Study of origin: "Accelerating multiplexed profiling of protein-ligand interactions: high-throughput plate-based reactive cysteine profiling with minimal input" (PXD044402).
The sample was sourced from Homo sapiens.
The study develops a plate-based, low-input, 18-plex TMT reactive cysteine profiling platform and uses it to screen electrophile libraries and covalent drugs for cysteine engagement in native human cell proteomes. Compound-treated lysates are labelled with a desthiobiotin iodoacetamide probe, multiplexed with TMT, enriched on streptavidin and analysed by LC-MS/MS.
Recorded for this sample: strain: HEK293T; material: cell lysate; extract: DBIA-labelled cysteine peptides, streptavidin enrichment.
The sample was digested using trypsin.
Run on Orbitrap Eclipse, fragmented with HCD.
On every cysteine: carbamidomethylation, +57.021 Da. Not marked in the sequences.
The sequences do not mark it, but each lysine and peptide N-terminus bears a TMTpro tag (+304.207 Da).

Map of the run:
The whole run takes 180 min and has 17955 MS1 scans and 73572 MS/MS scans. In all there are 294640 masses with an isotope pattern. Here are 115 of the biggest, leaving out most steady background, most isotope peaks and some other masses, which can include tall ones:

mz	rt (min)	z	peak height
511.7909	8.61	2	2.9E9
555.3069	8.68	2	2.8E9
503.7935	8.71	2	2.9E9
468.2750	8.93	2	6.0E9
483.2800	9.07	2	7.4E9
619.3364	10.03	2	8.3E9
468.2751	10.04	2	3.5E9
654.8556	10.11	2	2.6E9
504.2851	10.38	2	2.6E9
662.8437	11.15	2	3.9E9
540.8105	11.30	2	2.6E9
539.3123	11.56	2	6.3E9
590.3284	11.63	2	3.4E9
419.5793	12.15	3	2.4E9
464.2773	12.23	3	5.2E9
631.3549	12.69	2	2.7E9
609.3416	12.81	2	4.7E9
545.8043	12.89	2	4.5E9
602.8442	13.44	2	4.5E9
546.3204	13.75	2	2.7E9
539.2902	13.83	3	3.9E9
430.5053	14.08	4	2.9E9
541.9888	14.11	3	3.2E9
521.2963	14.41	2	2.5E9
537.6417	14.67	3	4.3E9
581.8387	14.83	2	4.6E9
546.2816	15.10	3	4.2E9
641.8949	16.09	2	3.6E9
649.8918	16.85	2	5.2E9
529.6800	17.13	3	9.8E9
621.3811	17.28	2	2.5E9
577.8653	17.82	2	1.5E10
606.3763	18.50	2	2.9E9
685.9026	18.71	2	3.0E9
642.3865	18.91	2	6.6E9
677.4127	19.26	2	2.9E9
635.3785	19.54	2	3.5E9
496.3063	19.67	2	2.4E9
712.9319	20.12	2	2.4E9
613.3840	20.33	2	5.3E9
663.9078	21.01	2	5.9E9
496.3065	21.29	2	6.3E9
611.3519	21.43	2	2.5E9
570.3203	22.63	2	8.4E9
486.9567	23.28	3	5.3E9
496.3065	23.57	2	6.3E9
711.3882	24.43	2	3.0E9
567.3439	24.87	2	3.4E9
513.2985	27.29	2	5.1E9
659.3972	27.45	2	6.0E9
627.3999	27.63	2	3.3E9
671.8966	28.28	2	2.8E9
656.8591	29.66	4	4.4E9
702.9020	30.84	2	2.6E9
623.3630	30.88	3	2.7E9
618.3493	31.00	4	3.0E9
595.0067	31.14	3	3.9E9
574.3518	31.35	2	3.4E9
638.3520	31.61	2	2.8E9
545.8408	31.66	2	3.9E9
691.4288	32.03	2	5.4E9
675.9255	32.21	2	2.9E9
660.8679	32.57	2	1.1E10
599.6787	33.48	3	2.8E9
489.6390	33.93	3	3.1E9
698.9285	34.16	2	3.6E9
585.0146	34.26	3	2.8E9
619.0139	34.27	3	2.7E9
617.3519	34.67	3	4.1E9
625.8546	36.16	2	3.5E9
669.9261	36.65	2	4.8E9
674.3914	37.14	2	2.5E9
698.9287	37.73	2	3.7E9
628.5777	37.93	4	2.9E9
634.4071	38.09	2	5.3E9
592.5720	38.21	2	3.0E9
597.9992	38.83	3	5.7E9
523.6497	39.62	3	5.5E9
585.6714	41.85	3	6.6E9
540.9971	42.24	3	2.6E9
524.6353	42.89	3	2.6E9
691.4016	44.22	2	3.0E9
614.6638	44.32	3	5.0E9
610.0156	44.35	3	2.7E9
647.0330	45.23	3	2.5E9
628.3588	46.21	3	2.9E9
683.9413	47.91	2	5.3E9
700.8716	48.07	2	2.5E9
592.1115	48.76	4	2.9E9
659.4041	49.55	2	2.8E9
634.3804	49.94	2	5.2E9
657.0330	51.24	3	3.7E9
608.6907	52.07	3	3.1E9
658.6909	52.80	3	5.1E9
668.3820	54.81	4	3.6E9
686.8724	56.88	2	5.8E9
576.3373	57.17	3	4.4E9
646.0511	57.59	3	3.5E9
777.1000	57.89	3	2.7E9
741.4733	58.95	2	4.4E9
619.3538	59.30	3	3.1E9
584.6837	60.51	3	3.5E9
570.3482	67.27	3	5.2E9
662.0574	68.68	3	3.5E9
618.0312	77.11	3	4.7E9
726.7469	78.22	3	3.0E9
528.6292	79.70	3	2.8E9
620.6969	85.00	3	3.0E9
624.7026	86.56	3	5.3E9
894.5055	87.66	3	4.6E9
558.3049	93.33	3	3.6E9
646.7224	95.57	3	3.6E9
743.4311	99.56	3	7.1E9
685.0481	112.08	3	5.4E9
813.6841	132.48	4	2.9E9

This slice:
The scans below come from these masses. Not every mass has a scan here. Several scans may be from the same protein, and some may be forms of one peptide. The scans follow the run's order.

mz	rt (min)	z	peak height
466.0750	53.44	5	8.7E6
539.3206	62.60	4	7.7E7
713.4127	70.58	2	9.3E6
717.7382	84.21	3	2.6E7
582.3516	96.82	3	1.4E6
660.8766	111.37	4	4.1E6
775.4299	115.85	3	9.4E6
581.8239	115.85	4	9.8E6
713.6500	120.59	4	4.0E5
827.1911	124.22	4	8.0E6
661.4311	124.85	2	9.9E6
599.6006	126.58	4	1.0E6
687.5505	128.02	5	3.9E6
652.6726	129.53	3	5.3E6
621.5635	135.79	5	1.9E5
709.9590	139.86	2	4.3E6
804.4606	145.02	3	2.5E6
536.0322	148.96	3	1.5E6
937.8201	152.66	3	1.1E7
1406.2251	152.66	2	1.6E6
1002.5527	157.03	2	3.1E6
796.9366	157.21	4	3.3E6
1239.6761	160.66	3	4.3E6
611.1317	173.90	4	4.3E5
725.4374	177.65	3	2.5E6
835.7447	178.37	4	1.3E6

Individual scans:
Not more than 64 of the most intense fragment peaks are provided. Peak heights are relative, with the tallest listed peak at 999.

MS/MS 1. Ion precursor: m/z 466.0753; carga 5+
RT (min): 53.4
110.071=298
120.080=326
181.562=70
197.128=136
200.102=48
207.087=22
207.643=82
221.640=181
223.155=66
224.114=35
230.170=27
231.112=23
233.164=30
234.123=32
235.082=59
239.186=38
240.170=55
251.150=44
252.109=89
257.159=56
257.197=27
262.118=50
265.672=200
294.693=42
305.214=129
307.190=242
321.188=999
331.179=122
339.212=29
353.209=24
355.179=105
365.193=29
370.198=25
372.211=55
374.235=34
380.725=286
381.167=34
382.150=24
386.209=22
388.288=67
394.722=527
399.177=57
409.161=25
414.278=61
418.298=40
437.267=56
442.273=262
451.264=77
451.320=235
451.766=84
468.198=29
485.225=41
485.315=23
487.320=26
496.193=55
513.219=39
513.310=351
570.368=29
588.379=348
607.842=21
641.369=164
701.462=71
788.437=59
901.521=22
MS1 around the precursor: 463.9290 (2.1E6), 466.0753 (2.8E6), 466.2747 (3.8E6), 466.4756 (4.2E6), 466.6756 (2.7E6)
Sequence: HAQFLLVNFNHIHK, 99%
From: Phosphatidylinositol 4-kinase alpha (PI4KA, P42356)
Identified fragments:
m/z 110.071: immonium H
m/z 120.080: immonium F
m/z 200.102: internal-AQ
m/z 221.640: b1^2
m/z 223.155: internal-HI-CO
m/z 224.114: internal-NH-CO
m/z 234.123: internal-NF-CO
m/z 251.150: internal-HI
m/z 252.109: internal-NH
m/z 257.159: b2^2
m/z 262.118: internal-NF
m/z 294.693: y2^2
m/z 305.214: whole tag
m/z 321.188: b3^2
m/z 365.193: internal-NHI
m/z 386.209: b4-NH3^2
m/z 394.722: b4^2
m/z 399.177: internal-FNH
m/z 414.278: a1
m/z 442.273: b1
m/z 451.264: b5^2
m/z 451.320: y1
m/z 451.766: b5^2 M+1
m/z 485.315: a2
m/z 513.219: internal-NFNH
m/z 513.310: b2
m/z 570.368: y2-H2O
m/z 588.379: y2
m/z 641.369: b3
m/z 701.462: y3
m/z 788.437: b4
m/z 901.521: b5

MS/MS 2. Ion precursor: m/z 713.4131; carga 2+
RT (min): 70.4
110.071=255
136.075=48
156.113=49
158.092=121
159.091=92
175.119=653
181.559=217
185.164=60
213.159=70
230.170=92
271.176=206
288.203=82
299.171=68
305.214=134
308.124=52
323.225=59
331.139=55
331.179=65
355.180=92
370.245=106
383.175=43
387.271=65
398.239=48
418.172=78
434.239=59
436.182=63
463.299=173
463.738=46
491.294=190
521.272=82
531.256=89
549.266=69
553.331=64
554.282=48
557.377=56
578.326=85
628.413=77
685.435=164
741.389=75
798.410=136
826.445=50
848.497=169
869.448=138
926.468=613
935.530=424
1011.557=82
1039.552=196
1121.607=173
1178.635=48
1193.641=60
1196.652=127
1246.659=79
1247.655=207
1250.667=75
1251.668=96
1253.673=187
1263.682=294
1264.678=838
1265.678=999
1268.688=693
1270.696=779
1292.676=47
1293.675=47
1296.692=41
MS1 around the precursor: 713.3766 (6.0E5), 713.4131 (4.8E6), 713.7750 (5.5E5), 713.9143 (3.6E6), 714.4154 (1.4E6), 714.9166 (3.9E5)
Sequence: WSYGAGIVLR, 99%
From: Sorting and assembly machinery component 50 homolog (SAMM50, Q9Y512)
Identified fragments:
m/z 136.075: immonium Y
m/z 158.092: y1-NH3
m/z 159.091: immonium W
m/z 175.119: y1
m/z 271.176: y2-NH3
m/z 288.203: y2
m/z 299.171: internal-GAGI
m/z 305.214: whole tag
m/z 308.124: internal-SYG
m/z 370.245: y3-NH3
m/z 387.271: y3
m/z 463.299: a1
m/z 491.294: b1
m/z 557.377: y5
m/z 578.326: b2
m/z 628.413: y6
m/z 685.435: y7
m/z 741.389: b3
m/z 798.410: b4
m/z 848.497: y8
m/z 869.448: b5
m/z 926.468: b6
m/z 935.530: y9
m/z 1011.557: a7
m/z 1039.552: b7

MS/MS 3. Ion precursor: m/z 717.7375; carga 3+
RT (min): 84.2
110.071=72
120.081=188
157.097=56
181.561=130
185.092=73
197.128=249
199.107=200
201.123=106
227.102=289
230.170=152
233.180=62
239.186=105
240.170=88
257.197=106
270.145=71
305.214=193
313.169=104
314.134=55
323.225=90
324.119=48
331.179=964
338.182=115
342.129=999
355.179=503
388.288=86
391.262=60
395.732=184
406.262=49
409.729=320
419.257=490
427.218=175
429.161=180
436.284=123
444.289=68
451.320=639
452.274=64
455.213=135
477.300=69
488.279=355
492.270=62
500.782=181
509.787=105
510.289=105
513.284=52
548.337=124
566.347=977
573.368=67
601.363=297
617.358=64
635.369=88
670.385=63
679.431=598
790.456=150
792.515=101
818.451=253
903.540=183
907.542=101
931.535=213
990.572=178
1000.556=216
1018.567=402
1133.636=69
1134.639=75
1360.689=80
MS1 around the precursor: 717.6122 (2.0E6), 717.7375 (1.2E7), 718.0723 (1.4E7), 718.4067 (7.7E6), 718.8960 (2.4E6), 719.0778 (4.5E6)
Sequence: no reliable match

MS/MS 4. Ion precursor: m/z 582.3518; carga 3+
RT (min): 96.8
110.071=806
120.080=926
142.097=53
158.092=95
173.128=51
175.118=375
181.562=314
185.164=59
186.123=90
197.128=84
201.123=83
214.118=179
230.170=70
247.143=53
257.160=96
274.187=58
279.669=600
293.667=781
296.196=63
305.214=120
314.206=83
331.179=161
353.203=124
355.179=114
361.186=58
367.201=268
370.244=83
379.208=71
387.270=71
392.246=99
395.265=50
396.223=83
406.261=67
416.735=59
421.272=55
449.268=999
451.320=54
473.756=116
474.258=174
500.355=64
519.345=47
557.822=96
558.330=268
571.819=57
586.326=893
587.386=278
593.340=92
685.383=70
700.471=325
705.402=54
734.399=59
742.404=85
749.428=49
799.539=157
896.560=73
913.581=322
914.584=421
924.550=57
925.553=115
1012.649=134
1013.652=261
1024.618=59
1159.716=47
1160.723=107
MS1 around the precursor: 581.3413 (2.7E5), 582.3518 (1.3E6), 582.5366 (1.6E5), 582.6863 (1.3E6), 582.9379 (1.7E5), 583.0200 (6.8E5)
Sequence: SGHFVNVLSILVR, 99%
From: E1A-binding protein p400 (EP400, Q96L91)
Identified fragments:
m/z 110.071: immonium H
m/z 120.080: immonium F
m/z 158.092: y1-NH3
m/z 173.128: internal-LS-CO
m/z 175.118: y1
m/z 186.123: internal-VN-CO
m/z 201.123: internal-LS
m/z 214.118: internal-VN
m/z 247.143: internal-FV
m/z 257.160: y2-NH3
m/z 274.187: y2
m/z 293.667: b3^2
m/z 296.196: internal-LSI-H2O
m/z 305.214: whole tag
m/z 314.206: internal-LSI
m/z 361.186: internal-FVN
m/z 367.201: b4^2
m/z 370.244: y3-NH3
m/z 387.270: y3
m/z 392.246: b1
m/z 416.735: b5^2
m/z 421.272: a2
m/z 449.268: b2
m/z 473.756: b6^2
m/z 500.355: y4
m/z 558.330: a3
m/z 586.326: b3
m/z 587.386: y5
m/z 700.471: y6
m/z 799.539: y7
m/z 896.560: y8-NH3
m/z 913.581: y8
m/z 1012.649: y9
m/z 1159.716: y10

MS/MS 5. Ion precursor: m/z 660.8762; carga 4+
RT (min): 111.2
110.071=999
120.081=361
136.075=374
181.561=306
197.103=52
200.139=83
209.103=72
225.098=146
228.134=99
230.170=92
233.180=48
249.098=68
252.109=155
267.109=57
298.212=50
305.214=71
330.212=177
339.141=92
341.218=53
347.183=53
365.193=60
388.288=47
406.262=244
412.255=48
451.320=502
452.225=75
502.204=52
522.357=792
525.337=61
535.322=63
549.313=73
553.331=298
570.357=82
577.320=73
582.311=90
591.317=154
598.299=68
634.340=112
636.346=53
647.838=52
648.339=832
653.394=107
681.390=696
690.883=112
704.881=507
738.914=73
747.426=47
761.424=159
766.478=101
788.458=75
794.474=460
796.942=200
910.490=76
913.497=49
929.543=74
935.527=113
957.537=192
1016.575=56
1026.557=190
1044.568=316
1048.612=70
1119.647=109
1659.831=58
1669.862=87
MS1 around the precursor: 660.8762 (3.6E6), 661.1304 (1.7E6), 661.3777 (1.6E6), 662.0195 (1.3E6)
Sequence: TFQLYSHNLIALFEHAK, 99%
From: Mitogen-activated protein kinase kinase kinase kinase 5 (MAP4K5, Q9Y4K4)
Identified fragments:
m/z 110.071: immonium H
m/z 120.081: immonium F
m/z 136.075: immonium Y
m/z 197.103: internal-SH-CO
m/z 200.139: internal-NL-CO
m/z 209.103: internal-HA
m/z 225.098: internal-SH
m/z 228.134: internal-NL
m/z 249.098: internal-EH-H2O
m/z 252.109: internal-HN
m/z 267.109: internal-EH
m/z 298.212: internal-LIA
m/z 305.214: whole tag
m/z 330.212: y3^2
m/z 339.141: internal-SHN
m/z 341.218: internal-NLI
m/z 365.193: internal-HNL
m/z 406.262: b1
m/z 412.255: internal-NLIA
m/z 451.320: y1
m/z 452.225: internal-SHNL
m/z 502.204: internal-YSHN
m/z 522.357: y2
m/z 525.337: a2
m/z 535.322: b2-H2O
m/z 553.331: b2
m/z 582.311: b7-H2O^2
m/z 591.317: b7^2
m/z 648.339: b8^2
m/z 653.394: a3
m/z 681.390: b3
m/z 704.881: b9^2
m/z 761.424: b10^2
m/z 766.478: a4
m/z 788.458: y4
m/z 794.474: b4
m/z 796.942: b11^2
m/z 929.543: a5
m/z 935.527: y5
m/z 957.537: b5
m/z 1016.575: a6
m/z 1026.557: b6-H2O
m/z 1044.568: b6
m/z 1048.612: y6
m/z 1119.647: y7

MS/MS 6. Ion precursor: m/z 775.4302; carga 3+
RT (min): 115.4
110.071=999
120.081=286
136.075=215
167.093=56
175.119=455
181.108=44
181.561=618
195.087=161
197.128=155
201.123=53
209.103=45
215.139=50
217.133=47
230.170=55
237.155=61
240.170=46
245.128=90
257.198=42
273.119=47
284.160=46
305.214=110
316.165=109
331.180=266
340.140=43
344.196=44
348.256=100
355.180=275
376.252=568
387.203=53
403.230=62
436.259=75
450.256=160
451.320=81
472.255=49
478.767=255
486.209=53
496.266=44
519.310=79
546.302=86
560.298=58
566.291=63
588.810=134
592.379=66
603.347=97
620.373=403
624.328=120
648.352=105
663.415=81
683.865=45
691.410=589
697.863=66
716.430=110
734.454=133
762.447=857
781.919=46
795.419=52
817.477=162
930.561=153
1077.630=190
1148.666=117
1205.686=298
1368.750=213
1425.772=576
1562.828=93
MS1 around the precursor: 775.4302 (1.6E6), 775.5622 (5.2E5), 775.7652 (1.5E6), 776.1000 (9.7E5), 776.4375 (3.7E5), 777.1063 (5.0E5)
Sequence: APFAAHGYGAFLTLSILDR, 99%
From: Proteasome subunit beta type-2 (PSMB2, P49721)
Identified fragments:
m/z 110.071: immonium H
m/z 120.081: immonium F
m/z 136.075: immonium Y
m/z 167.093: internal-HG-CO
m/z 175.119: y1
m/z 181.108: internal-AH-CO
m/z 195.087: internal-HG
m/z 197.128: internal-LT-H2O
m/z 201.123: internal-LS
m/z 209.103: internal-AH
m/z 215.139: internal-LT
m/z 217.133: internal-PF-CO
m/z 245.128: internal-PF
m/z 273.119: y2-NH3
m/z 305.214: whole tag
m/z 316.165: internal-PFA
m/z 348.256: a1
m/z 376.252: b1
m/z 387.203: internal-PFAA
m/z 403.230: y3
m/z 450.256: b6^2
m/z 478.767: b7^2
m/z 560.298: b8^2
m/z 588.810: b9^2
m/z 592.379: a3
m/z 603.347: y5
m/z 620.373: b3
m/z 624.328: b10^2
m/z 663.415: a4
m/z 691.410: b4
m/z 697.863: b11^2
m/z 716.430: y6
m/z 734.454: a5
m/z 762.447: b5
m/z 781.919: y14^2
m/z 817.477: y7
m/z 930.561: y8
m/z 1077.630: y9
m/z 1148.666: y10
m/z 1205.686: y11
m/z 1368.750: y12
m/z 1425.772: y13
m/z 1562.828: y14

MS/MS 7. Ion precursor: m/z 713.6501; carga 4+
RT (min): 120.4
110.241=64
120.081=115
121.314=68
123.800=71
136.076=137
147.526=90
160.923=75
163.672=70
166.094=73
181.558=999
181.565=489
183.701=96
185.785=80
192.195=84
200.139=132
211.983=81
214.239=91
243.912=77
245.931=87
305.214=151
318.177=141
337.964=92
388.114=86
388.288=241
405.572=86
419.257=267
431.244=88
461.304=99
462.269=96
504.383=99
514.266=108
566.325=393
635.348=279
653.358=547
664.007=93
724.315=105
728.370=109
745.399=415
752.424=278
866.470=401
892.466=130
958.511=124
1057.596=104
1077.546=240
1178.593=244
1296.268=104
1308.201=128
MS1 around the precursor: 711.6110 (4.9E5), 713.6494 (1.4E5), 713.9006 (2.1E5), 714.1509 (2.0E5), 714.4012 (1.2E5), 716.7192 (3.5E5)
Sequence: NFSVNLYKVTGQFPWSSLR, 99%
From: Sorting and assembly machinery component 50 homolog (SAMM50, Q9Y512)
Identified fragments:
m/z 120.081: immonium F
m/z 136.076: immonium Y
m/z 305.214: whole tag
m/z 419.257: b1
m/z 462.269: y4
m/z 566.325: b2
m/z 635.348: b3-H2O
m/z 653.358: b3
m/z 728.370: y6-NH3
m/z 745.399: y6
m/z 752.424: b4
m/z 866.470: b5
m/z 892.466: y7
m/z 1077.546: y9
m/z 1178.593: y10

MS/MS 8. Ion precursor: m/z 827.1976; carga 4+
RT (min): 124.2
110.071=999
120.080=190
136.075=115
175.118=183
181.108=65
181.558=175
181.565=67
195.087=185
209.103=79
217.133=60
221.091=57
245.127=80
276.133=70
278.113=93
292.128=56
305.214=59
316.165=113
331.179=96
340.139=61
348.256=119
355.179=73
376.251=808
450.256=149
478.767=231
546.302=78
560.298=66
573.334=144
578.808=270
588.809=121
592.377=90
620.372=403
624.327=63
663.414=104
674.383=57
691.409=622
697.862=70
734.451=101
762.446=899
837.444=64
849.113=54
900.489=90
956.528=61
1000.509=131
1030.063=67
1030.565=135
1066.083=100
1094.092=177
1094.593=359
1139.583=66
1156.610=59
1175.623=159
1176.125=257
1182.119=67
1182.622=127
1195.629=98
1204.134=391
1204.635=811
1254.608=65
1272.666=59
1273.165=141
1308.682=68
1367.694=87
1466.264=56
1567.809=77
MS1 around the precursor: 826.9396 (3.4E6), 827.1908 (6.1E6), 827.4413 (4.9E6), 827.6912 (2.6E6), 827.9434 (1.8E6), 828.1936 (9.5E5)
Compared with scan 6, this peptide measures about 981.49 Da heavier. Shared peaks include scan 6's b5, b6^2, b7^2, b8^2, b9^2, b10^2, b11^2 and y1. Shifted by that mass, divided by the ion's charge: scan 6's y14^2 to 1272.666 (y22^2 here).
Sequence: APFAAHGYGAFLTLSILDRYYTPTISR, 99%
From: Proteasome subunit beta type-2 (PSMB2, P49721)
Identified fragments:
m/z 110.071: immonium H
m/z 120.080: immonium F
m/z 136.075: immonium Y
m/z 175.118: y1
m/z 181.108: internal-AH-CO
m/z 195.087: internal-HG
m/z 209.103: internal-AH
m/z 221.091: internal-GY
m/z 245.127: y2-NH3
m/z 276.133: internal-GAF
m/z 278.113: internal-GYG
m/z 292.128: internal-YGA
m/z 305.214: whole tag
m/z 316.165: internal-PFA
m/z 348.256: a1
m/z 376.251: b1
m/z 450.256: b6^2
m/z 478.767: b7^2
m/z 560.298: b8^2
m/z 573.334: y5
m/z 578.808: y9^2
m/z 588.809: b9^2
m/z 592.377: a3
m/z 620.372: b3
m/z 624.327: b10^2
m/z 663.414: a4
m/z 674.383: y6
m/z 691.409: b4
m/z 697.862: b11^2
m/z 734.451: a5
m/z 762.446: b5
m/z 837.444: y7
m/z 956.528: b7
m/z 1000.509: y8
m/z 1030.063: y17^2
m/z 1030.565: y17^2 M+1
m/z 1094.092: y19^2
m/z 1094.593: y19^2 M+1
m/z 1139.583: y9-NH3
m/z 1156.610: y9
m/z 1175.623: y20^2
m/z 1176.125: y20^2 M+1
m/z 1195.629: y21-NH3^2
m/z 1204.134: y21^2
m/z 1204.635: y21^2 M+1
m/z 1254.608: y10-NH3
m/z 1272.666: y22^2
m/z 1273.165: y22^2 M+1
m/z 1367.694: y11-NH3
m/z 1466.264: b24^2
m/z 1567.809: y13-NH3

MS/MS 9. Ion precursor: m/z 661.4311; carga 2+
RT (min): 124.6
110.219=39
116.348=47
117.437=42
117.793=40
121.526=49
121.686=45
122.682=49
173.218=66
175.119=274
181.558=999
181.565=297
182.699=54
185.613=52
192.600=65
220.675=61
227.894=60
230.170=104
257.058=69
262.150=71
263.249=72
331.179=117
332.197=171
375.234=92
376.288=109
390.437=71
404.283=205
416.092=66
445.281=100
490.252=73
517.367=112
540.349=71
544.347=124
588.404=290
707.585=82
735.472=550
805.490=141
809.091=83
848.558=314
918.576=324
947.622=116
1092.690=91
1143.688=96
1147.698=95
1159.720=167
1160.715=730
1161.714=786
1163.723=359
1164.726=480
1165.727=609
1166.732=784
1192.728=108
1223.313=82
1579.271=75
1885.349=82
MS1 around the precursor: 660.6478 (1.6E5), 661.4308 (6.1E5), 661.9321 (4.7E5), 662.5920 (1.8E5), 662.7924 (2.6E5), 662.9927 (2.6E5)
Sequence: VLAFLVLSR, 99%
From: Nucleolar complex protein 2 homolog (NOC2L, Q9Y3T9)
Identified fragments:
m/z 175.119: y1
m/z 262.150: y2
m/z 332.197: internal-LAF
m/z 375.234: y3
m/z 376.288: a1
m/z 404.283: b1
m/z 445.281: internal-LAFL
m/z 517.367: b2
m/z 588.404: b3
m/z 735.472: b4
m/z 805.490: y7
m/z 848.558: b5
m/z 918.576: y8
m/z 947.622: b6

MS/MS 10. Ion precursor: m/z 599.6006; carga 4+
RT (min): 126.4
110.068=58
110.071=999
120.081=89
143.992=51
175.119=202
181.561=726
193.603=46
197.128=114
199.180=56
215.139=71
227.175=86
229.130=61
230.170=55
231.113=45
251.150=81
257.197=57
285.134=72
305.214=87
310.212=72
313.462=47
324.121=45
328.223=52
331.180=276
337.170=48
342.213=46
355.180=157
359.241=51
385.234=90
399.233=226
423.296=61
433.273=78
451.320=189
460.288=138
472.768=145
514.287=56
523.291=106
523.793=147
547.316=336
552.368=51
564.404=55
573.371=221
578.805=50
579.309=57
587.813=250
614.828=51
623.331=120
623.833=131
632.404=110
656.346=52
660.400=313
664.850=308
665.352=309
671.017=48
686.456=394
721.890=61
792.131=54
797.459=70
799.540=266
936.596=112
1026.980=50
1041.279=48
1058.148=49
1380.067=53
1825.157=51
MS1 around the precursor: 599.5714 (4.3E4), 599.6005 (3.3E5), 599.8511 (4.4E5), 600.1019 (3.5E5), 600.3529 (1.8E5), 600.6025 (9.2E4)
Sequence: QNLHFTEATLHLLLTLAR, 99%
From: Nucleoporin NUP188 (NUP188, Q5SRE5)
Identified fragments:
m/z 110.071: immonium H
m/z 120.081: immonium F
m/z 175.119: y1
m/z 197.128: internal-TL-H2O
m/z 199.180: internal-LL-CO
m/z 215.139: internal-TL
m/z 227.175: internal-LL
m/z 229.130: y2-NH3
m/z 251.150: internal-LH
m/z 285.134: internal-HF
m/z 305.214: whole tag
m/z 310.212: internal-LLT-H2O
m/z 328.223: internal-LLT
m/z 342.213: y3-NH3
m/z 359.241: y3
m/z 399.233: b4^2
m/z 433.273: b1
m/z 460.288: y4
m/z 472.768: b5^2
m/z 514.287: b6-H2O^2
m/z 523.291: b6^2
m/z 547.316: b2
m/z 573.371: y5
m/z 578.805: b7-H2O^2
m/z 579.309: b7-H2O^2 M+1
m/z 587.813: b7^2
m/z 623.331: b8^2
m/z 623.833: b8^2 M+1
m/z 632.404: a3
m/z 660.400: b3
m/z 664.850: b9-H2O^2
m/z 665.352: b9-H2O^2 M+1
m/z 686.456: y6
m/z 721.890: b10-NH3^2
m/z 797.459: b4
m/z 799.540: y7
m/z 936.596: y8

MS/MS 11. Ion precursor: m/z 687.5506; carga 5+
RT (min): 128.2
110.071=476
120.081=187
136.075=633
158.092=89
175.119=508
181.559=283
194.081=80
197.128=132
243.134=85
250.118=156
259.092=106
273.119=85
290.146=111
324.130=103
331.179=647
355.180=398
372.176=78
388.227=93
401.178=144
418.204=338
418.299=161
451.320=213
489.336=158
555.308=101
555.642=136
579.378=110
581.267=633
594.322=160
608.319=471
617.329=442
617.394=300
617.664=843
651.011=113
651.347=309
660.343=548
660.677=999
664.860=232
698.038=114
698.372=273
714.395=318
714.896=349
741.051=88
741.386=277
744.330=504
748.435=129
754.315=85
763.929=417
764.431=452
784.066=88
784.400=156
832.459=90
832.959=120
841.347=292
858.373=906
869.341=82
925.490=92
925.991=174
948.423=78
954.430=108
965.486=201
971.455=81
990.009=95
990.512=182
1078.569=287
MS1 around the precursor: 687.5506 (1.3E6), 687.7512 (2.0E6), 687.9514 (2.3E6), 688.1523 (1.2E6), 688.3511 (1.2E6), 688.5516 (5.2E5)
Sequence: LAQMCGLHIVVHADELEELINYYQDR, 99%
From: Clathrin heavy chain 1 (CLTC, Q00610)
Identified fragments:
m/z 110.071: immonium H
m/z 136.075: immonium Y
m/z 158.092: y1-NH3
m/z 175.119: y1
m/z 243.134: internal-EL
m/z 259.092: internal-EE
m/z 273.119: y2-NH3
m/z 290.146: y2
m/z 324.130: internal-HAD
m/z 372.176: internal-ELE
m/z 401.178: y3-NH3
m/z 418.204: y3
m/z 418.299: b1
m/z 489.336: b2
m/z 555.308: b12^3
m/z 555.642: b12^3 M+1
m/z 581.267: y4
m/z 608.319: b8^2
m/z 617.329: b14^3
m/z 617.394: b3
m/z 617.664: b14^3 M+1
m/z 660.343: b15^3
m/z 660.677: b15^3 M+1
m/z 664.860: b9^2
m/z 698.038: b16^3
m/z 698.372: b16^3 M+1
m/z 714.395: b10^2
m/z 714.896: b10^2 M+1
m/z 741.051: b17^3
m/z 744.330: y5
m/z 748.435: b4
m/z 763.929: b11^2
m/z 764.431: b11^2 M+1
m/z 784.066: b18^3
m/z 784.400: b18^3 M+1
m/z 832.459: b12^2
m/z 832.959: b12^2 M+1
m/z 841.347: y6-NH3
m/z 858.373: y6
m/z 925.490: b14^2
m/z 925.991: b14^2 M+1
m/z 965.486: b6
m/z 971.455: y7
m/z 990.009: b15^2
m/z 990.512: b15^2 M+1
m/z 1078.569: b7

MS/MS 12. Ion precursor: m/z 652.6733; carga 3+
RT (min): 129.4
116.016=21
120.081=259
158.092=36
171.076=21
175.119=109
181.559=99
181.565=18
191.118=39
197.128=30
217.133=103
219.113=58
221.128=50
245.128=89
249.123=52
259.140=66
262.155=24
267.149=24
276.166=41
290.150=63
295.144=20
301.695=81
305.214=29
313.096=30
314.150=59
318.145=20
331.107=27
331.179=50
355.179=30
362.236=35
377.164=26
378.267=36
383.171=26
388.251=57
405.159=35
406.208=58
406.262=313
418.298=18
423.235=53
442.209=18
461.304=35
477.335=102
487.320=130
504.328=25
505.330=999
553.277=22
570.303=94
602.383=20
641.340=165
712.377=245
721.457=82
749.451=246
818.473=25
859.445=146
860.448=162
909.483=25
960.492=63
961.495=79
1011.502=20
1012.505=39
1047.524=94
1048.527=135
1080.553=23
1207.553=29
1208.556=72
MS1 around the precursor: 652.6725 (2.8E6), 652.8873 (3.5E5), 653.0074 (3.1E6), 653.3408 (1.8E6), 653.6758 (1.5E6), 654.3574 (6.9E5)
Sequence: TVPFCSTFAAFFTR, 99%
From: Transketolase (TKT, P29401)
Identified fragments:
m/z 120.081: immonium F
m/z 158.092: y1-NH3
m/z 175.119: y1
m/z 191.118: internal-FA-CO
m/z 197.128: internal-VP
m/z 217.133: internal-PF-CO
m/z 219.113: internal-FA
m/z 221.128: internal-TF-CO
m/z 245.128: internal-PF
m/z 249.123: internal-TF
m/z 259.140: y2-NH3
m/z 267.149: internal-FF-CO
m/z 276.166: y2
m/z 290.150: internal-FAA
m/z 295.144: internal-FF
m/z 305.214: whole tag
m/z 378.267: a1
m/z 405.159: internal-PFC
m/z 406.208: y3-NH3
m/z 406.262: b1
m/z 423.235: y3
m/z 477.335: a2
m/z 487.320: b2-H2O
m/z 505.330: b2
m/z 553.277: y4-NH3
m/z 570.303: y4
m/z 602.383: b3
m/z 641.340: y5
m/z 712.377: y6
m/z 721.457: a4
m/z 749.451: b4
m/z 859.445: y7
m/z 860.448: y7 M+1
m/z 909.483: b5
m/z 960.492: y8
m/z 1047.524: y9
m/z 1207.553: y10

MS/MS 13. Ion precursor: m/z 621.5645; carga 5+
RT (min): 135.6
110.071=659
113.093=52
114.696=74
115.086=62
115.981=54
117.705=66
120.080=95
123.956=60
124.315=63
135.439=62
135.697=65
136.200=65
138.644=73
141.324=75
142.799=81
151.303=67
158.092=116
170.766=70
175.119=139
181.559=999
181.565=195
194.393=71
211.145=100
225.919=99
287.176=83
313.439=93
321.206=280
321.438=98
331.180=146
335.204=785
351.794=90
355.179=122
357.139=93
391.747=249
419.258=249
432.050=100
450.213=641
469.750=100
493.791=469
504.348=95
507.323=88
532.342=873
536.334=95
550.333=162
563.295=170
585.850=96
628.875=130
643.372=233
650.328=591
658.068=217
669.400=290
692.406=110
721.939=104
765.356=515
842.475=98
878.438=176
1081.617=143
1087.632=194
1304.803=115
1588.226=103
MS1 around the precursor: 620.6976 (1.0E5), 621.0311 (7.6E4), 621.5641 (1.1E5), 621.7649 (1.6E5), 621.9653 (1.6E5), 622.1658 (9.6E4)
Sequence: NIHIFGLANVLHRPIILLDSLSGMR, 99%
From: Deubiquitinating protein VCPIP1 (VCPIP1, Q96JH7)
Identified fragments:
m/z 110.071: immonium H
m/z 120.080: immonium F
m/z 158.092: y1-NH3
m/z 175.119: y1
m/z 211.145: internal-PI
m/z 335.204: b3^2
m/z 391.747: b4^2
m/z 419.258: b1
m/z 450.213: y4
m/z 493.791: b6^2
m/z 504.348: a2
m/z 532.342: b2
m/z 550.333: b7^2
m/z 563.295: y5
m/z 585.850: b8^2
m/z 650.328: y6
m/z 669.400: b3
m/z 692.406: b10^2
m/z 765.356: y7
m/z 878.438: y8

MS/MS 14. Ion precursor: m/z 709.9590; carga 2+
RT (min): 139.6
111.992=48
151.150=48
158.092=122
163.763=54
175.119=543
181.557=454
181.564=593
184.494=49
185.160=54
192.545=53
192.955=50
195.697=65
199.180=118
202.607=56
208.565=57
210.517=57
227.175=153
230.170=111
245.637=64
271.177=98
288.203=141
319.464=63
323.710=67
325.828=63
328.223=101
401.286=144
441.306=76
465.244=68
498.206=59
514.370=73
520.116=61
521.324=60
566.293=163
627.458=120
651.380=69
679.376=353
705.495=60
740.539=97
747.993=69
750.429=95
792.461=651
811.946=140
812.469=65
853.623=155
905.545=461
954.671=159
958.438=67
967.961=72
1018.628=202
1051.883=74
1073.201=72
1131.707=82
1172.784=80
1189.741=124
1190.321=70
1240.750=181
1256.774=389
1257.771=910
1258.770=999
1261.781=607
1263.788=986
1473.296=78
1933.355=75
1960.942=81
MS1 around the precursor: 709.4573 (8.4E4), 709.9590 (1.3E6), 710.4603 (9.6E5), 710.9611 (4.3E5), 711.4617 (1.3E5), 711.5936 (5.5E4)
Sequence: CTLLLILLR, 99%
From: Nucleoporin NUP188 (NUP188, Q5SRE5)
Identified fragments:
m/z 158.092: y1-NH3
m/z 175.119: y1
m/z 271.177: y2-NH3
m/z 288.203: y2
m/z 328.223: internal-TLL
m/z 401.286: y3
m/z 441.306: internal-TLLL
m/z 465.244: b1
m/z 514.370: y4
m/z 566.293: b2
m/z 627.458: y5
m/z 651.380: a3
m/z 679.376: b3
m/z 740.539: y6
m/z 792.461: b4
m/z 853.623: y7
m/z 905.545: b5
m/z 954.671: y8
m/z 1018.628: b6
m/z 1131.707: b7

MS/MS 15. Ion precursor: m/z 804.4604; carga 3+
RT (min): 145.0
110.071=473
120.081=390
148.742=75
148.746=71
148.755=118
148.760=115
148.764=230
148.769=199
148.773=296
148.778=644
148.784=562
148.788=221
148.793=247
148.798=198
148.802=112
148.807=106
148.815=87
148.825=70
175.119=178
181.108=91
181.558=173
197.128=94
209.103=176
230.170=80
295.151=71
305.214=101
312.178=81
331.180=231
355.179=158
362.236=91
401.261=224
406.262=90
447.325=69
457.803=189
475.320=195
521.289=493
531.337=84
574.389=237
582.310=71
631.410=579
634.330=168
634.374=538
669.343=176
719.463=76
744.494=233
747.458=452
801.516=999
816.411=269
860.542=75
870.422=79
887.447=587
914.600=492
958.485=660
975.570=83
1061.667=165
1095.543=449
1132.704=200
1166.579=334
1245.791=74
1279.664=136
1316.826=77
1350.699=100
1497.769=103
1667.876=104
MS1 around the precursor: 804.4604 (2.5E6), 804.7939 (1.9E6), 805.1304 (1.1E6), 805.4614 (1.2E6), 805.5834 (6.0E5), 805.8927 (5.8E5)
Sequence: GLVGIGLFALAHAAFSAAQHR, 99%
From: ER membrane protein complex subunit 5 (MMGT1, Q8N4V1)
Identified fragments:
m/z 110.071: immonium H
m/z 120.081: immonium F
m/z 175.119: y1
m/z 181.108: internal-AH-CO
m/z 209.103: internal-AH
m/z 295.151: y2-NH3
m/z 305.214: whole tag
m/z 312.178: y2
m/z 362.236: b1
m/z 447.325: a2
m/z 475.320: b2
m/z 574.389: b3
m/z 582.310: y5
m/z 631.410: b4
m/z 669.343: y6
m/z 744.494: b5
m/z 801.516: b6
m/z 816.411: y7
m/z 870.422: y8-NH3
m/z 887.447: y8
m/z 914.600: b7
m/z 958.485: y9
m/z 1061.667: b8
m/z 1095.543: y10
m/z 1132.704: b9
m/z 1166.579: y11
m/z 1245.791: b10
m/z 1279.664: y12
m/z 1316.826: b11
m/z 1350.699: y13
m/z 1497.769: y14
m/z 1667.876: y16

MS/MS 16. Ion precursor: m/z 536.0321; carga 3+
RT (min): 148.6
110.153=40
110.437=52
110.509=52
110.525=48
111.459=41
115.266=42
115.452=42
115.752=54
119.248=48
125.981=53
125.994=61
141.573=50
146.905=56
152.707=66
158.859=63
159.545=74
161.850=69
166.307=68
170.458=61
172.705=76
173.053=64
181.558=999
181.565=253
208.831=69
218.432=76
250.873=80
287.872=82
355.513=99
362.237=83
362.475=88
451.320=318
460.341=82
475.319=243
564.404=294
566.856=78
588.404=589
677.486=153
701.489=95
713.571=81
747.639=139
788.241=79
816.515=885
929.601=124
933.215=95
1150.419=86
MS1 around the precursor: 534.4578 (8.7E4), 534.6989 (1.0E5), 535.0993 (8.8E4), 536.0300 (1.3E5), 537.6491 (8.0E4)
Sequence: GLLIDLLIK, 99%
From: Rab proteins geranylgeranyltransferase component A 1 (CHM, P24386) (or a close relative)
Identified fragments:
m/z 362.237: b1
m/z 451.320: y1
m/z 475.319: b2
m/z 564.404: y2
m/z 588.404: b3
m/z 677.486: y3
m/z 701.489: b4
m/z 816.515: b5
m/z 929.601: b6

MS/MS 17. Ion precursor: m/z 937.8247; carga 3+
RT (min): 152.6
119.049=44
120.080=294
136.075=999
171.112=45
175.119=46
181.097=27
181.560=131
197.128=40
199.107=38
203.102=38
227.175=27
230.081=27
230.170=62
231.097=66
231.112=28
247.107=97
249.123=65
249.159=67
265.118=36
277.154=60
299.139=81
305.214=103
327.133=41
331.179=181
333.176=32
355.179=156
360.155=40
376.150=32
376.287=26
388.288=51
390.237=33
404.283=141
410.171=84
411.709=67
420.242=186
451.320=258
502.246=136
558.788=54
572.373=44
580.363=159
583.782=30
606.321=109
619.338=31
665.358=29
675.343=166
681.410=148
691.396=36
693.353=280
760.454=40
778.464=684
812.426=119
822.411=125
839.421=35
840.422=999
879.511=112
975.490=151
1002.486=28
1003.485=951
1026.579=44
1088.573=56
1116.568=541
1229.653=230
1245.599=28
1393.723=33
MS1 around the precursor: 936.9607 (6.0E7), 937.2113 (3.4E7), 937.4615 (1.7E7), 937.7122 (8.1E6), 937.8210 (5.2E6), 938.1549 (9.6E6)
Sequence: DWSFYLLYYTEFTPTEK, 90%
From: Beta-2-microglobulin (B2M, P61769)
Identified fragments:
m/z 120.080: immonium F
m/z 136.075: immonium Y
m/z 171.112: internal-TP-CO
m/z 181.097: internal-TP-H2O
m/z 199.107: internal-TP
m/z 203.102: internal-TE-CO
m/z 227.175: internal-LL
m/z 231.097: internal-TE
m/z 231.112: internal-FT-H2O
m/z 247.107: internal-YT-H2O
m/z 249.123: internal-FT
m/z 249.159: internal-YL-CO
m/z 265.118: internal-YT
m/z 277.154: internal-YL
m/z 299.139: internal-YY-CO
m/z 305.214: whole tag
m/z 327.133: internal-YY
m/z 390.237: internal-YLL
m/z 420.242: b1
m/z 451.320: y1
m/z 580.363: y2
m/z 606.321: b2
m/z 665.358: a3
m/z 675.343: b3-H2O
m/z 681.410: y3
m/z 693.353: b3
m/z 760.454: y4-H2O
m/z 778.464: y4
m/z 812.426: a4
m/z 822.411: b4-H2O
m/z 840.422: b4
m/z 879.511: y5
m/z 975.490: a5
m/z 1003.485: b5
m/z 1026.579: y6
m/z 1088.573: a6
m/z 1116.568: b6
m/z 1229.653: b7

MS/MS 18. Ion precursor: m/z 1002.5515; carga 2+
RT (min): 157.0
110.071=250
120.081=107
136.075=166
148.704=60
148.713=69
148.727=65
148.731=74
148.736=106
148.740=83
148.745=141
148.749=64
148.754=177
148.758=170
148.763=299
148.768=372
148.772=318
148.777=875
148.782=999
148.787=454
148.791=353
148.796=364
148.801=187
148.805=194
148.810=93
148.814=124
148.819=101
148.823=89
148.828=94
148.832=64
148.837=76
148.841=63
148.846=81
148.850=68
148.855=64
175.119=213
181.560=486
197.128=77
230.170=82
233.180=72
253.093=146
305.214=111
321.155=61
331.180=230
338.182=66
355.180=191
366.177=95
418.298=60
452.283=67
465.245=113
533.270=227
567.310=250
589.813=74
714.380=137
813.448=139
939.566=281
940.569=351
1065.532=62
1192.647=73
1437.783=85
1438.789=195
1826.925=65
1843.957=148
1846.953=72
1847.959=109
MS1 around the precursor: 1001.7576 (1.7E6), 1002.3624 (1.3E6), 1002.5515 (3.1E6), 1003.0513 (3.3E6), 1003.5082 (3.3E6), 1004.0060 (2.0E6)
Sequence: FDFVHDLVLYLYR, 99%
From: Clathrin heavy chain 1 (CLTC, Q00610)
Identified fragments:
m/z 110.071: immonium H
m/z 120.081: immonium F
m/z 136.075: immonium Y
m/z 175.119: y1
m/z 305.214: whole tag
m/z 321.155: y2-NH3
m/z 338.182: y2
m/z 452.283: b1
m/z 533.270: b6^2
m/z 567.310: b2
m/z 589.813: b7^2
m/z 714.380: b3
m/z 813.448: b4
m/z 939.566: y7
m/z 1065.532: b6
m/z 1437.783: y11

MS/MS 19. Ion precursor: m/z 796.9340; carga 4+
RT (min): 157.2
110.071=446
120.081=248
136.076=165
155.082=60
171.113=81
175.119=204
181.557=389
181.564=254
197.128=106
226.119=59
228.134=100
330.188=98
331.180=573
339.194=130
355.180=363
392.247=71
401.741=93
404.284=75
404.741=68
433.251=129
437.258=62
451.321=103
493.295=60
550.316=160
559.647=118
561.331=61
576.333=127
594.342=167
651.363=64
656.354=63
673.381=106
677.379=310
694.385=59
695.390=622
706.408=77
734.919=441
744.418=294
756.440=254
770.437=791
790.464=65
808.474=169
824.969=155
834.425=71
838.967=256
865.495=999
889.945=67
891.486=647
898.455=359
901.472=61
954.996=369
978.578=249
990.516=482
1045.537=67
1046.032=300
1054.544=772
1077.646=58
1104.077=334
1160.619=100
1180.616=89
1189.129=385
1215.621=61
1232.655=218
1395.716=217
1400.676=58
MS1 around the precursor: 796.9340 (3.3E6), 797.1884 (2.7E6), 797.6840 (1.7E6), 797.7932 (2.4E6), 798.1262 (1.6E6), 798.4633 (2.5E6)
Sequence: DFWKEADLSMFDLIGLEN(+0.98)K, 65%
From: E1A-binding protein p400 (EP400, Q96L91), if the peptide is right
Identified fragments:
m/z 120.081: immonium F
m/z 339.194: y3-H2O^2
m/z 392.247: a1
m/z 404.741: y4^2
m/z 433.251: y5^2
m/z 451.321: y1
m/z 677.379: y9^2
m/z 695.390: y3
m/z 790.464: y4-H2O
m/z 808.474: y4
m/z 865.495: y5
m/z 978.578: y6
m/z 1104.077: b13^2
m/z 1160.619: b14^2
m/z 1180.616: b15-NH3^2
m/z 1189.129: b15^2

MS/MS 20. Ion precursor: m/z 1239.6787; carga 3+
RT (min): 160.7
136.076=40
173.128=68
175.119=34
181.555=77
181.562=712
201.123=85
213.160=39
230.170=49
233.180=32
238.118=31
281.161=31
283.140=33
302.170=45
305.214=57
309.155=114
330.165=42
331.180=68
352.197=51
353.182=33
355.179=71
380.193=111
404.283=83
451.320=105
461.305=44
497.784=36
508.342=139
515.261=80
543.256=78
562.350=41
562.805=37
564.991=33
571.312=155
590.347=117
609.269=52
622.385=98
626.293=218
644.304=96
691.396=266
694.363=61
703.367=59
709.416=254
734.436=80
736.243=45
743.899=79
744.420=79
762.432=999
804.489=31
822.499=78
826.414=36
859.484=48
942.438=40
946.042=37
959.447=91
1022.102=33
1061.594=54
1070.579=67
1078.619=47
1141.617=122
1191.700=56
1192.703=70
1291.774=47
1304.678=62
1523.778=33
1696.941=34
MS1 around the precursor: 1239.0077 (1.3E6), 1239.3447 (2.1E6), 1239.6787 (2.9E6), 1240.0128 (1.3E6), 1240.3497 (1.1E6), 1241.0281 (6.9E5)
Sequence: VGETAPPNAYTVTDLVEYSIVIQQLSNGK with an M+2 precursor, 99%
From: Dolichyl-diphosphooligosaccharide--protein glycosyltransferase 48 kDa subunit (DDOST, P39656)
Identified fragments:
m/z 136.076: immonium Y
m/z 173.128: internal-TV-CO
m/z 201.123: internal-TV
m/z 213.160: internal-LV
m/z 283.140: internal-PNA
m/z 302.170: internal-TVT
m/z 305.214: whole tag
m/z 309.155: internal-PPN
m/z 330.165: internal-TDL
m/z 380.193: internal-APPN
m/z 404.283: b1
m/z 451.320: y1
m/z 461.305: b2
m/z 508.342: y2
m/z 543.256: internal-PPNAY
m/z 562.350: a3
m/z 590.347: b3
m/z 622.385: y3
m/z 644.304: internal-PPNAYT
m/z 691.396: b4
m/z 709.416: y4
m/z 734.436: a5
m/z 744.420: b5-H2O
m/z 762.432: b5
m/z 804.489: y5-H2O
m/z 822.499: y5
m/z 859.484: b6
m/z 1061.594: y7-NH3
m/z 1070.579: b8
m/z 1078.619: y7
m/z 1141.617: b9
m/z 1191.700: y8
m/z 1192.703: y8 M+1
m/z 1304.678: b10

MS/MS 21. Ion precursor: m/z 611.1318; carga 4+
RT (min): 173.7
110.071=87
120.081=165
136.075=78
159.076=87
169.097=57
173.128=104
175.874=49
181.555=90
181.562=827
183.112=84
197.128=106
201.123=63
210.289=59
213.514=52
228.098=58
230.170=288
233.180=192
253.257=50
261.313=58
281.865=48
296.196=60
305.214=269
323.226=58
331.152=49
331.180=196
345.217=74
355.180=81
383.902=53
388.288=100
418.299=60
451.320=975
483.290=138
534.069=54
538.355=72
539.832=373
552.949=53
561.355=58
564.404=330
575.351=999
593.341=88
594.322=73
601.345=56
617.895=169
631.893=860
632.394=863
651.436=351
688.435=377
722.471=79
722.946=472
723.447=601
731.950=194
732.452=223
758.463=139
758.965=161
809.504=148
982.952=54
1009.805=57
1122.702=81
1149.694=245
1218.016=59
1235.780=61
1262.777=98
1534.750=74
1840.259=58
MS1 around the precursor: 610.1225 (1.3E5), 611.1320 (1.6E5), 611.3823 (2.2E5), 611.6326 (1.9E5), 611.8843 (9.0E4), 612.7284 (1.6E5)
Sequence: RIDLYLALLSAVSASIK, 99%
From: Superkiller complex protein 3 (SKIC3, Q6PGP7)
Identified fragments:
m/z 136.075: immonium Y
m/z 159.076: internal-SA
m/z 173.128: internal-LS-CO
m/z 183.112: internal-LS-H2O
m/z 201.123: internal-LS
m/z 305.214: whole tag
m/z 345.217: b3^2
m/z 451.320: y1
m/z 483.290: b5^2
m/z 539.832: b6^2
m/z 564.404: y2
m/z 575.351: b7^2
m/z 631.893: b8^2
m/z 632.394: b8^2 M+1
m/z 651.436: y3
m/z 688.435: b9^2
m/z 722.471: y4
m/z 722.946: b10-H2O^2
m/z 723.447: b10-H2O^2 M+1
m/z 731.950: b10^2
m/z 732.452: b10^2 M+1
m/z 758.463: b11-H2O^2
m/z 758.965: b11-H2O^2 M+1
m/z 809.504: y5
m/z 1149.694: b7
m/z 1262.777: b8

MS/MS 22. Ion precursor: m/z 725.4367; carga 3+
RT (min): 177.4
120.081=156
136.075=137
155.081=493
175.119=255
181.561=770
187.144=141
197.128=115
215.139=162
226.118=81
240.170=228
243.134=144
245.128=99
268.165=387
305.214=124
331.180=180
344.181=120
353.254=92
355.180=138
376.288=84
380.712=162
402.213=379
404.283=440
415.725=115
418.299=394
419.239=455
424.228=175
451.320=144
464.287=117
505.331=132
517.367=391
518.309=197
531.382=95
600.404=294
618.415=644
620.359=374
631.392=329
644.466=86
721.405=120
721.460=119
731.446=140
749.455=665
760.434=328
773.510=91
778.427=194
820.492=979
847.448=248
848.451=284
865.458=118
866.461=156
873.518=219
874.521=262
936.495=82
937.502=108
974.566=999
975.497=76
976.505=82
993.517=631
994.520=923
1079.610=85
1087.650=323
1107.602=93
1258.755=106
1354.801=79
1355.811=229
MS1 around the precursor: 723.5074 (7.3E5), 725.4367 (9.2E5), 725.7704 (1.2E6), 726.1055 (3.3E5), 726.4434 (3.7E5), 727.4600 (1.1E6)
Sequence: VLTMAPGLITLEIVPFR, 99%
From: Bifunctional 3'-phosphoadenosine 5'-phosphosulfate synthase 1 (PAPSS1, O43252)
Identified fragments:
m/z 120.081: immonium F
m/z 155.081: internal-PG
m/z 175.119: y1
m/z 187.144: internal-LT-CO
m/z 197.128: internal-VP
m/z 215.139: internal-LT
m/z 226.118: internal-APG
m/z 243.134: internal-LE
m/z 245.128: internal-PF
m/z 268.165: internal-PGL
m/z 305.214: whole tag
m/z 344.181: internal-TLE
m/z 376.288: a1
m/z 402.213: y3-NH3
m/z 404.283: b1
m/z 419.239: y3
m/z 517.367: b2
m/z 518.309: y4
m/z 600.404: b3-H2O
m/z 618.415: b3
m/z 631.392: y5
m/z 721.460: a4
m/z 731.446: b4-H2O
m/z 749.455: b4
m/z 760.434: y6
m/z 820.492: b5
m/z 873.518: y7
m/z 974.566: b7
m/z 1087.650: b8
m/z 1354.801: y12

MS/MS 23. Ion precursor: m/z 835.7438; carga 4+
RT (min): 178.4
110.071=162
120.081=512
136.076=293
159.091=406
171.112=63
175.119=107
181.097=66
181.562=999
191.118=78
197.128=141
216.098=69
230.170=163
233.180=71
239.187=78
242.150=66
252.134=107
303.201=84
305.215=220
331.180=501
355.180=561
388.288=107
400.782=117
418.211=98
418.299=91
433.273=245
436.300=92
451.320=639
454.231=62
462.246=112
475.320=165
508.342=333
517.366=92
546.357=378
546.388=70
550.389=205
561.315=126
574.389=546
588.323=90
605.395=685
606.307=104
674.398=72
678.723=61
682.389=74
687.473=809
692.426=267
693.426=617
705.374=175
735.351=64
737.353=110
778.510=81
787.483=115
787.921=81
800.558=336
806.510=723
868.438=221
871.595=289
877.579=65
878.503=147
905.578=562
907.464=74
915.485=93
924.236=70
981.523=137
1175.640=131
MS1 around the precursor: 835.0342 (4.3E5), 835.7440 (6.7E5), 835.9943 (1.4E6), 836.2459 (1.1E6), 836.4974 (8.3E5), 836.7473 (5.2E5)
Sequence: QLFLVPTATTWPGVAHVLLIWSPGK, 90%
From: BLOC-2 complex member HPS6 (HPS6, Q86YV9)
Identified fragments:
m/z 110.071: immonium H
m/z 120.081: immonium F
m/z 159.091: immonium W
m/z 303.201: y3^2
m/z 305.215: whole tag
m/z 433.273: b1
m/z 451.320: y1
m/z 462.246: internal-PGVAH
m/z 508.342: y2
m/z 546.357: b2
m/z 561.315: internal-PGVAHV
m/z 605.395: y3
m/z 692.426: y4
m/z 693.426: b3
m/z 778.510: a4
m/z 806.510: b4
m/z 877.579: a5
m/z 878.503: y5
m/z 905.578: b5

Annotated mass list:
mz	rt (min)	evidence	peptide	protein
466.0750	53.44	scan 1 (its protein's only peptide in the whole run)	HAQFLLVNFNHIHK	PI4KA (rests on one peptide)
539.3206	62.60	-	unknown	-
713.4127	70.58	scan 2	WSYGAGIVLR	SAMM50
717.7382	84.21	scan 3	unknown	-
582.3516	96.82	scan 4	SGHFVNVLSILVR	EP400
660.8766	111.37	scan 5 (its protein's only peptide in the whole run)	TFQLYSHNLIALFEHAK	MAP4K5 (rests on one peptide)
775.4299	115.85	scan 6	APFAAHGYGAFLTLSILDR	PSMB2
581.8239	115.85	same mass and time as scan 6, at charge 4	APFAAHGYGAFLTLSILDR	PSMB2
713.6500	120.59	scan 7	NFSVNLYKVTGQFPWSSLR	SAMM50
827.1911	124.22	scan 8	APFAAHGYGAFLTLSILDRYYTPTISR	PSMB2
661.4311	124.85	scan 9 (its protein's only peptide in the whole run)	VLAFLVLSR	NOC2L (rests on one peptide)
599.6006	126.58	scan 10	QNLHFTEATLHLLLTLAR	NUP188
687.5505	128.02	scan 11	LAQMCGLHIVVHADELEELINYYQDR	CLTC
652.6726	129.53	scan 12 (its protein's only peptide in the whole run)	TVPFCSTFAAFFTR	TKT (rests on one peptide)
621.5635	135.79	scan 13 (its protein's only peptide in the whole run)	NIHIFGLANVLHRPIILLDSLSGMR	VCPIP1 (rests on one peptide)
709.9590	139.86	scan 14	CTLLLILLR	NUP188
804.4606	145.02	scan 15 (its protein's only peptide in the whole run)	GLVGIGLFALAHAAFSAAQHR	MMGT1 (rests on one peptide)
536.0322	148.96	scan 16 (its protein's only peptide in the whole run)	GLLIDLLIK	CHM (or a close relative) (rests on one peptide)
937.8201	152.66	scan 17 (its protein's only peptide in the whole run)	DWSFYLLYYTEFTPTEK	B2M (rests on one peptide)
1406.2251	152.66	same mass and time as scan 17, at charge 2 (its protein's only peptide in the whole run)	DWSFYLLYYTEFTPTEK	B2M (rests on one peptide)
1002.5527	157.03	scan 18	FDFVHDLVLYLYR	CLTC
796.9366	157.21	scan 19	DFWKEADLSMFDLIGLEN(+0.98)K (uncertain)	EP400, if the peptide is right
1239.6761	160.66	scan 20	VGETAPPNAYTVTDLVEYSIVIQQLSNGK with an M+2 precursor	DDOST
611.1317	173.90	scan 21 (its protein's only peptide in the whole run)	RIDLYLALLSAVSASIK	SKIC3 (rests on one peptide)
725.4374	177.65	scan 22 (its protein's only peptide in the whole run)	VLTMAPGLITLEIVPFR	PAPSS1 (rests on one peptide)
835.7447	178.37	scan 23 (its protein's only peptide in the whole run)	QLFLVPTATTWPGVAHVLLIWSPGK	HPS6 (rests on one peptide)

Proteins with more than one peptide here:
- Scans 2 and 7: 2 peptides of Sorting and assembly machinery component 50 homolog (SAMM50, Q9Y512). These scans cover residues 187-205 and 424-433 of its 469 residues.
- Scans 6 and 8: 2 peptides of Proteasome subunit beta type-2 (PSMB2, P49721). These scans cover residues 127-153 of its 201 residues.
- Scans 10 and 14: 2 peptides of Nucleoporin NUP188 (NUP188, Q5SRE5). These scans cover residues 1160-1168 and 1328-1345 of its 1749 residues.
- Scans 11 and 18: 2 peptides of Clathrin heavy chain 1 (CLTC, Q00610). These scans cover residues 781-793 and 1268-1293 of its 1675 residues.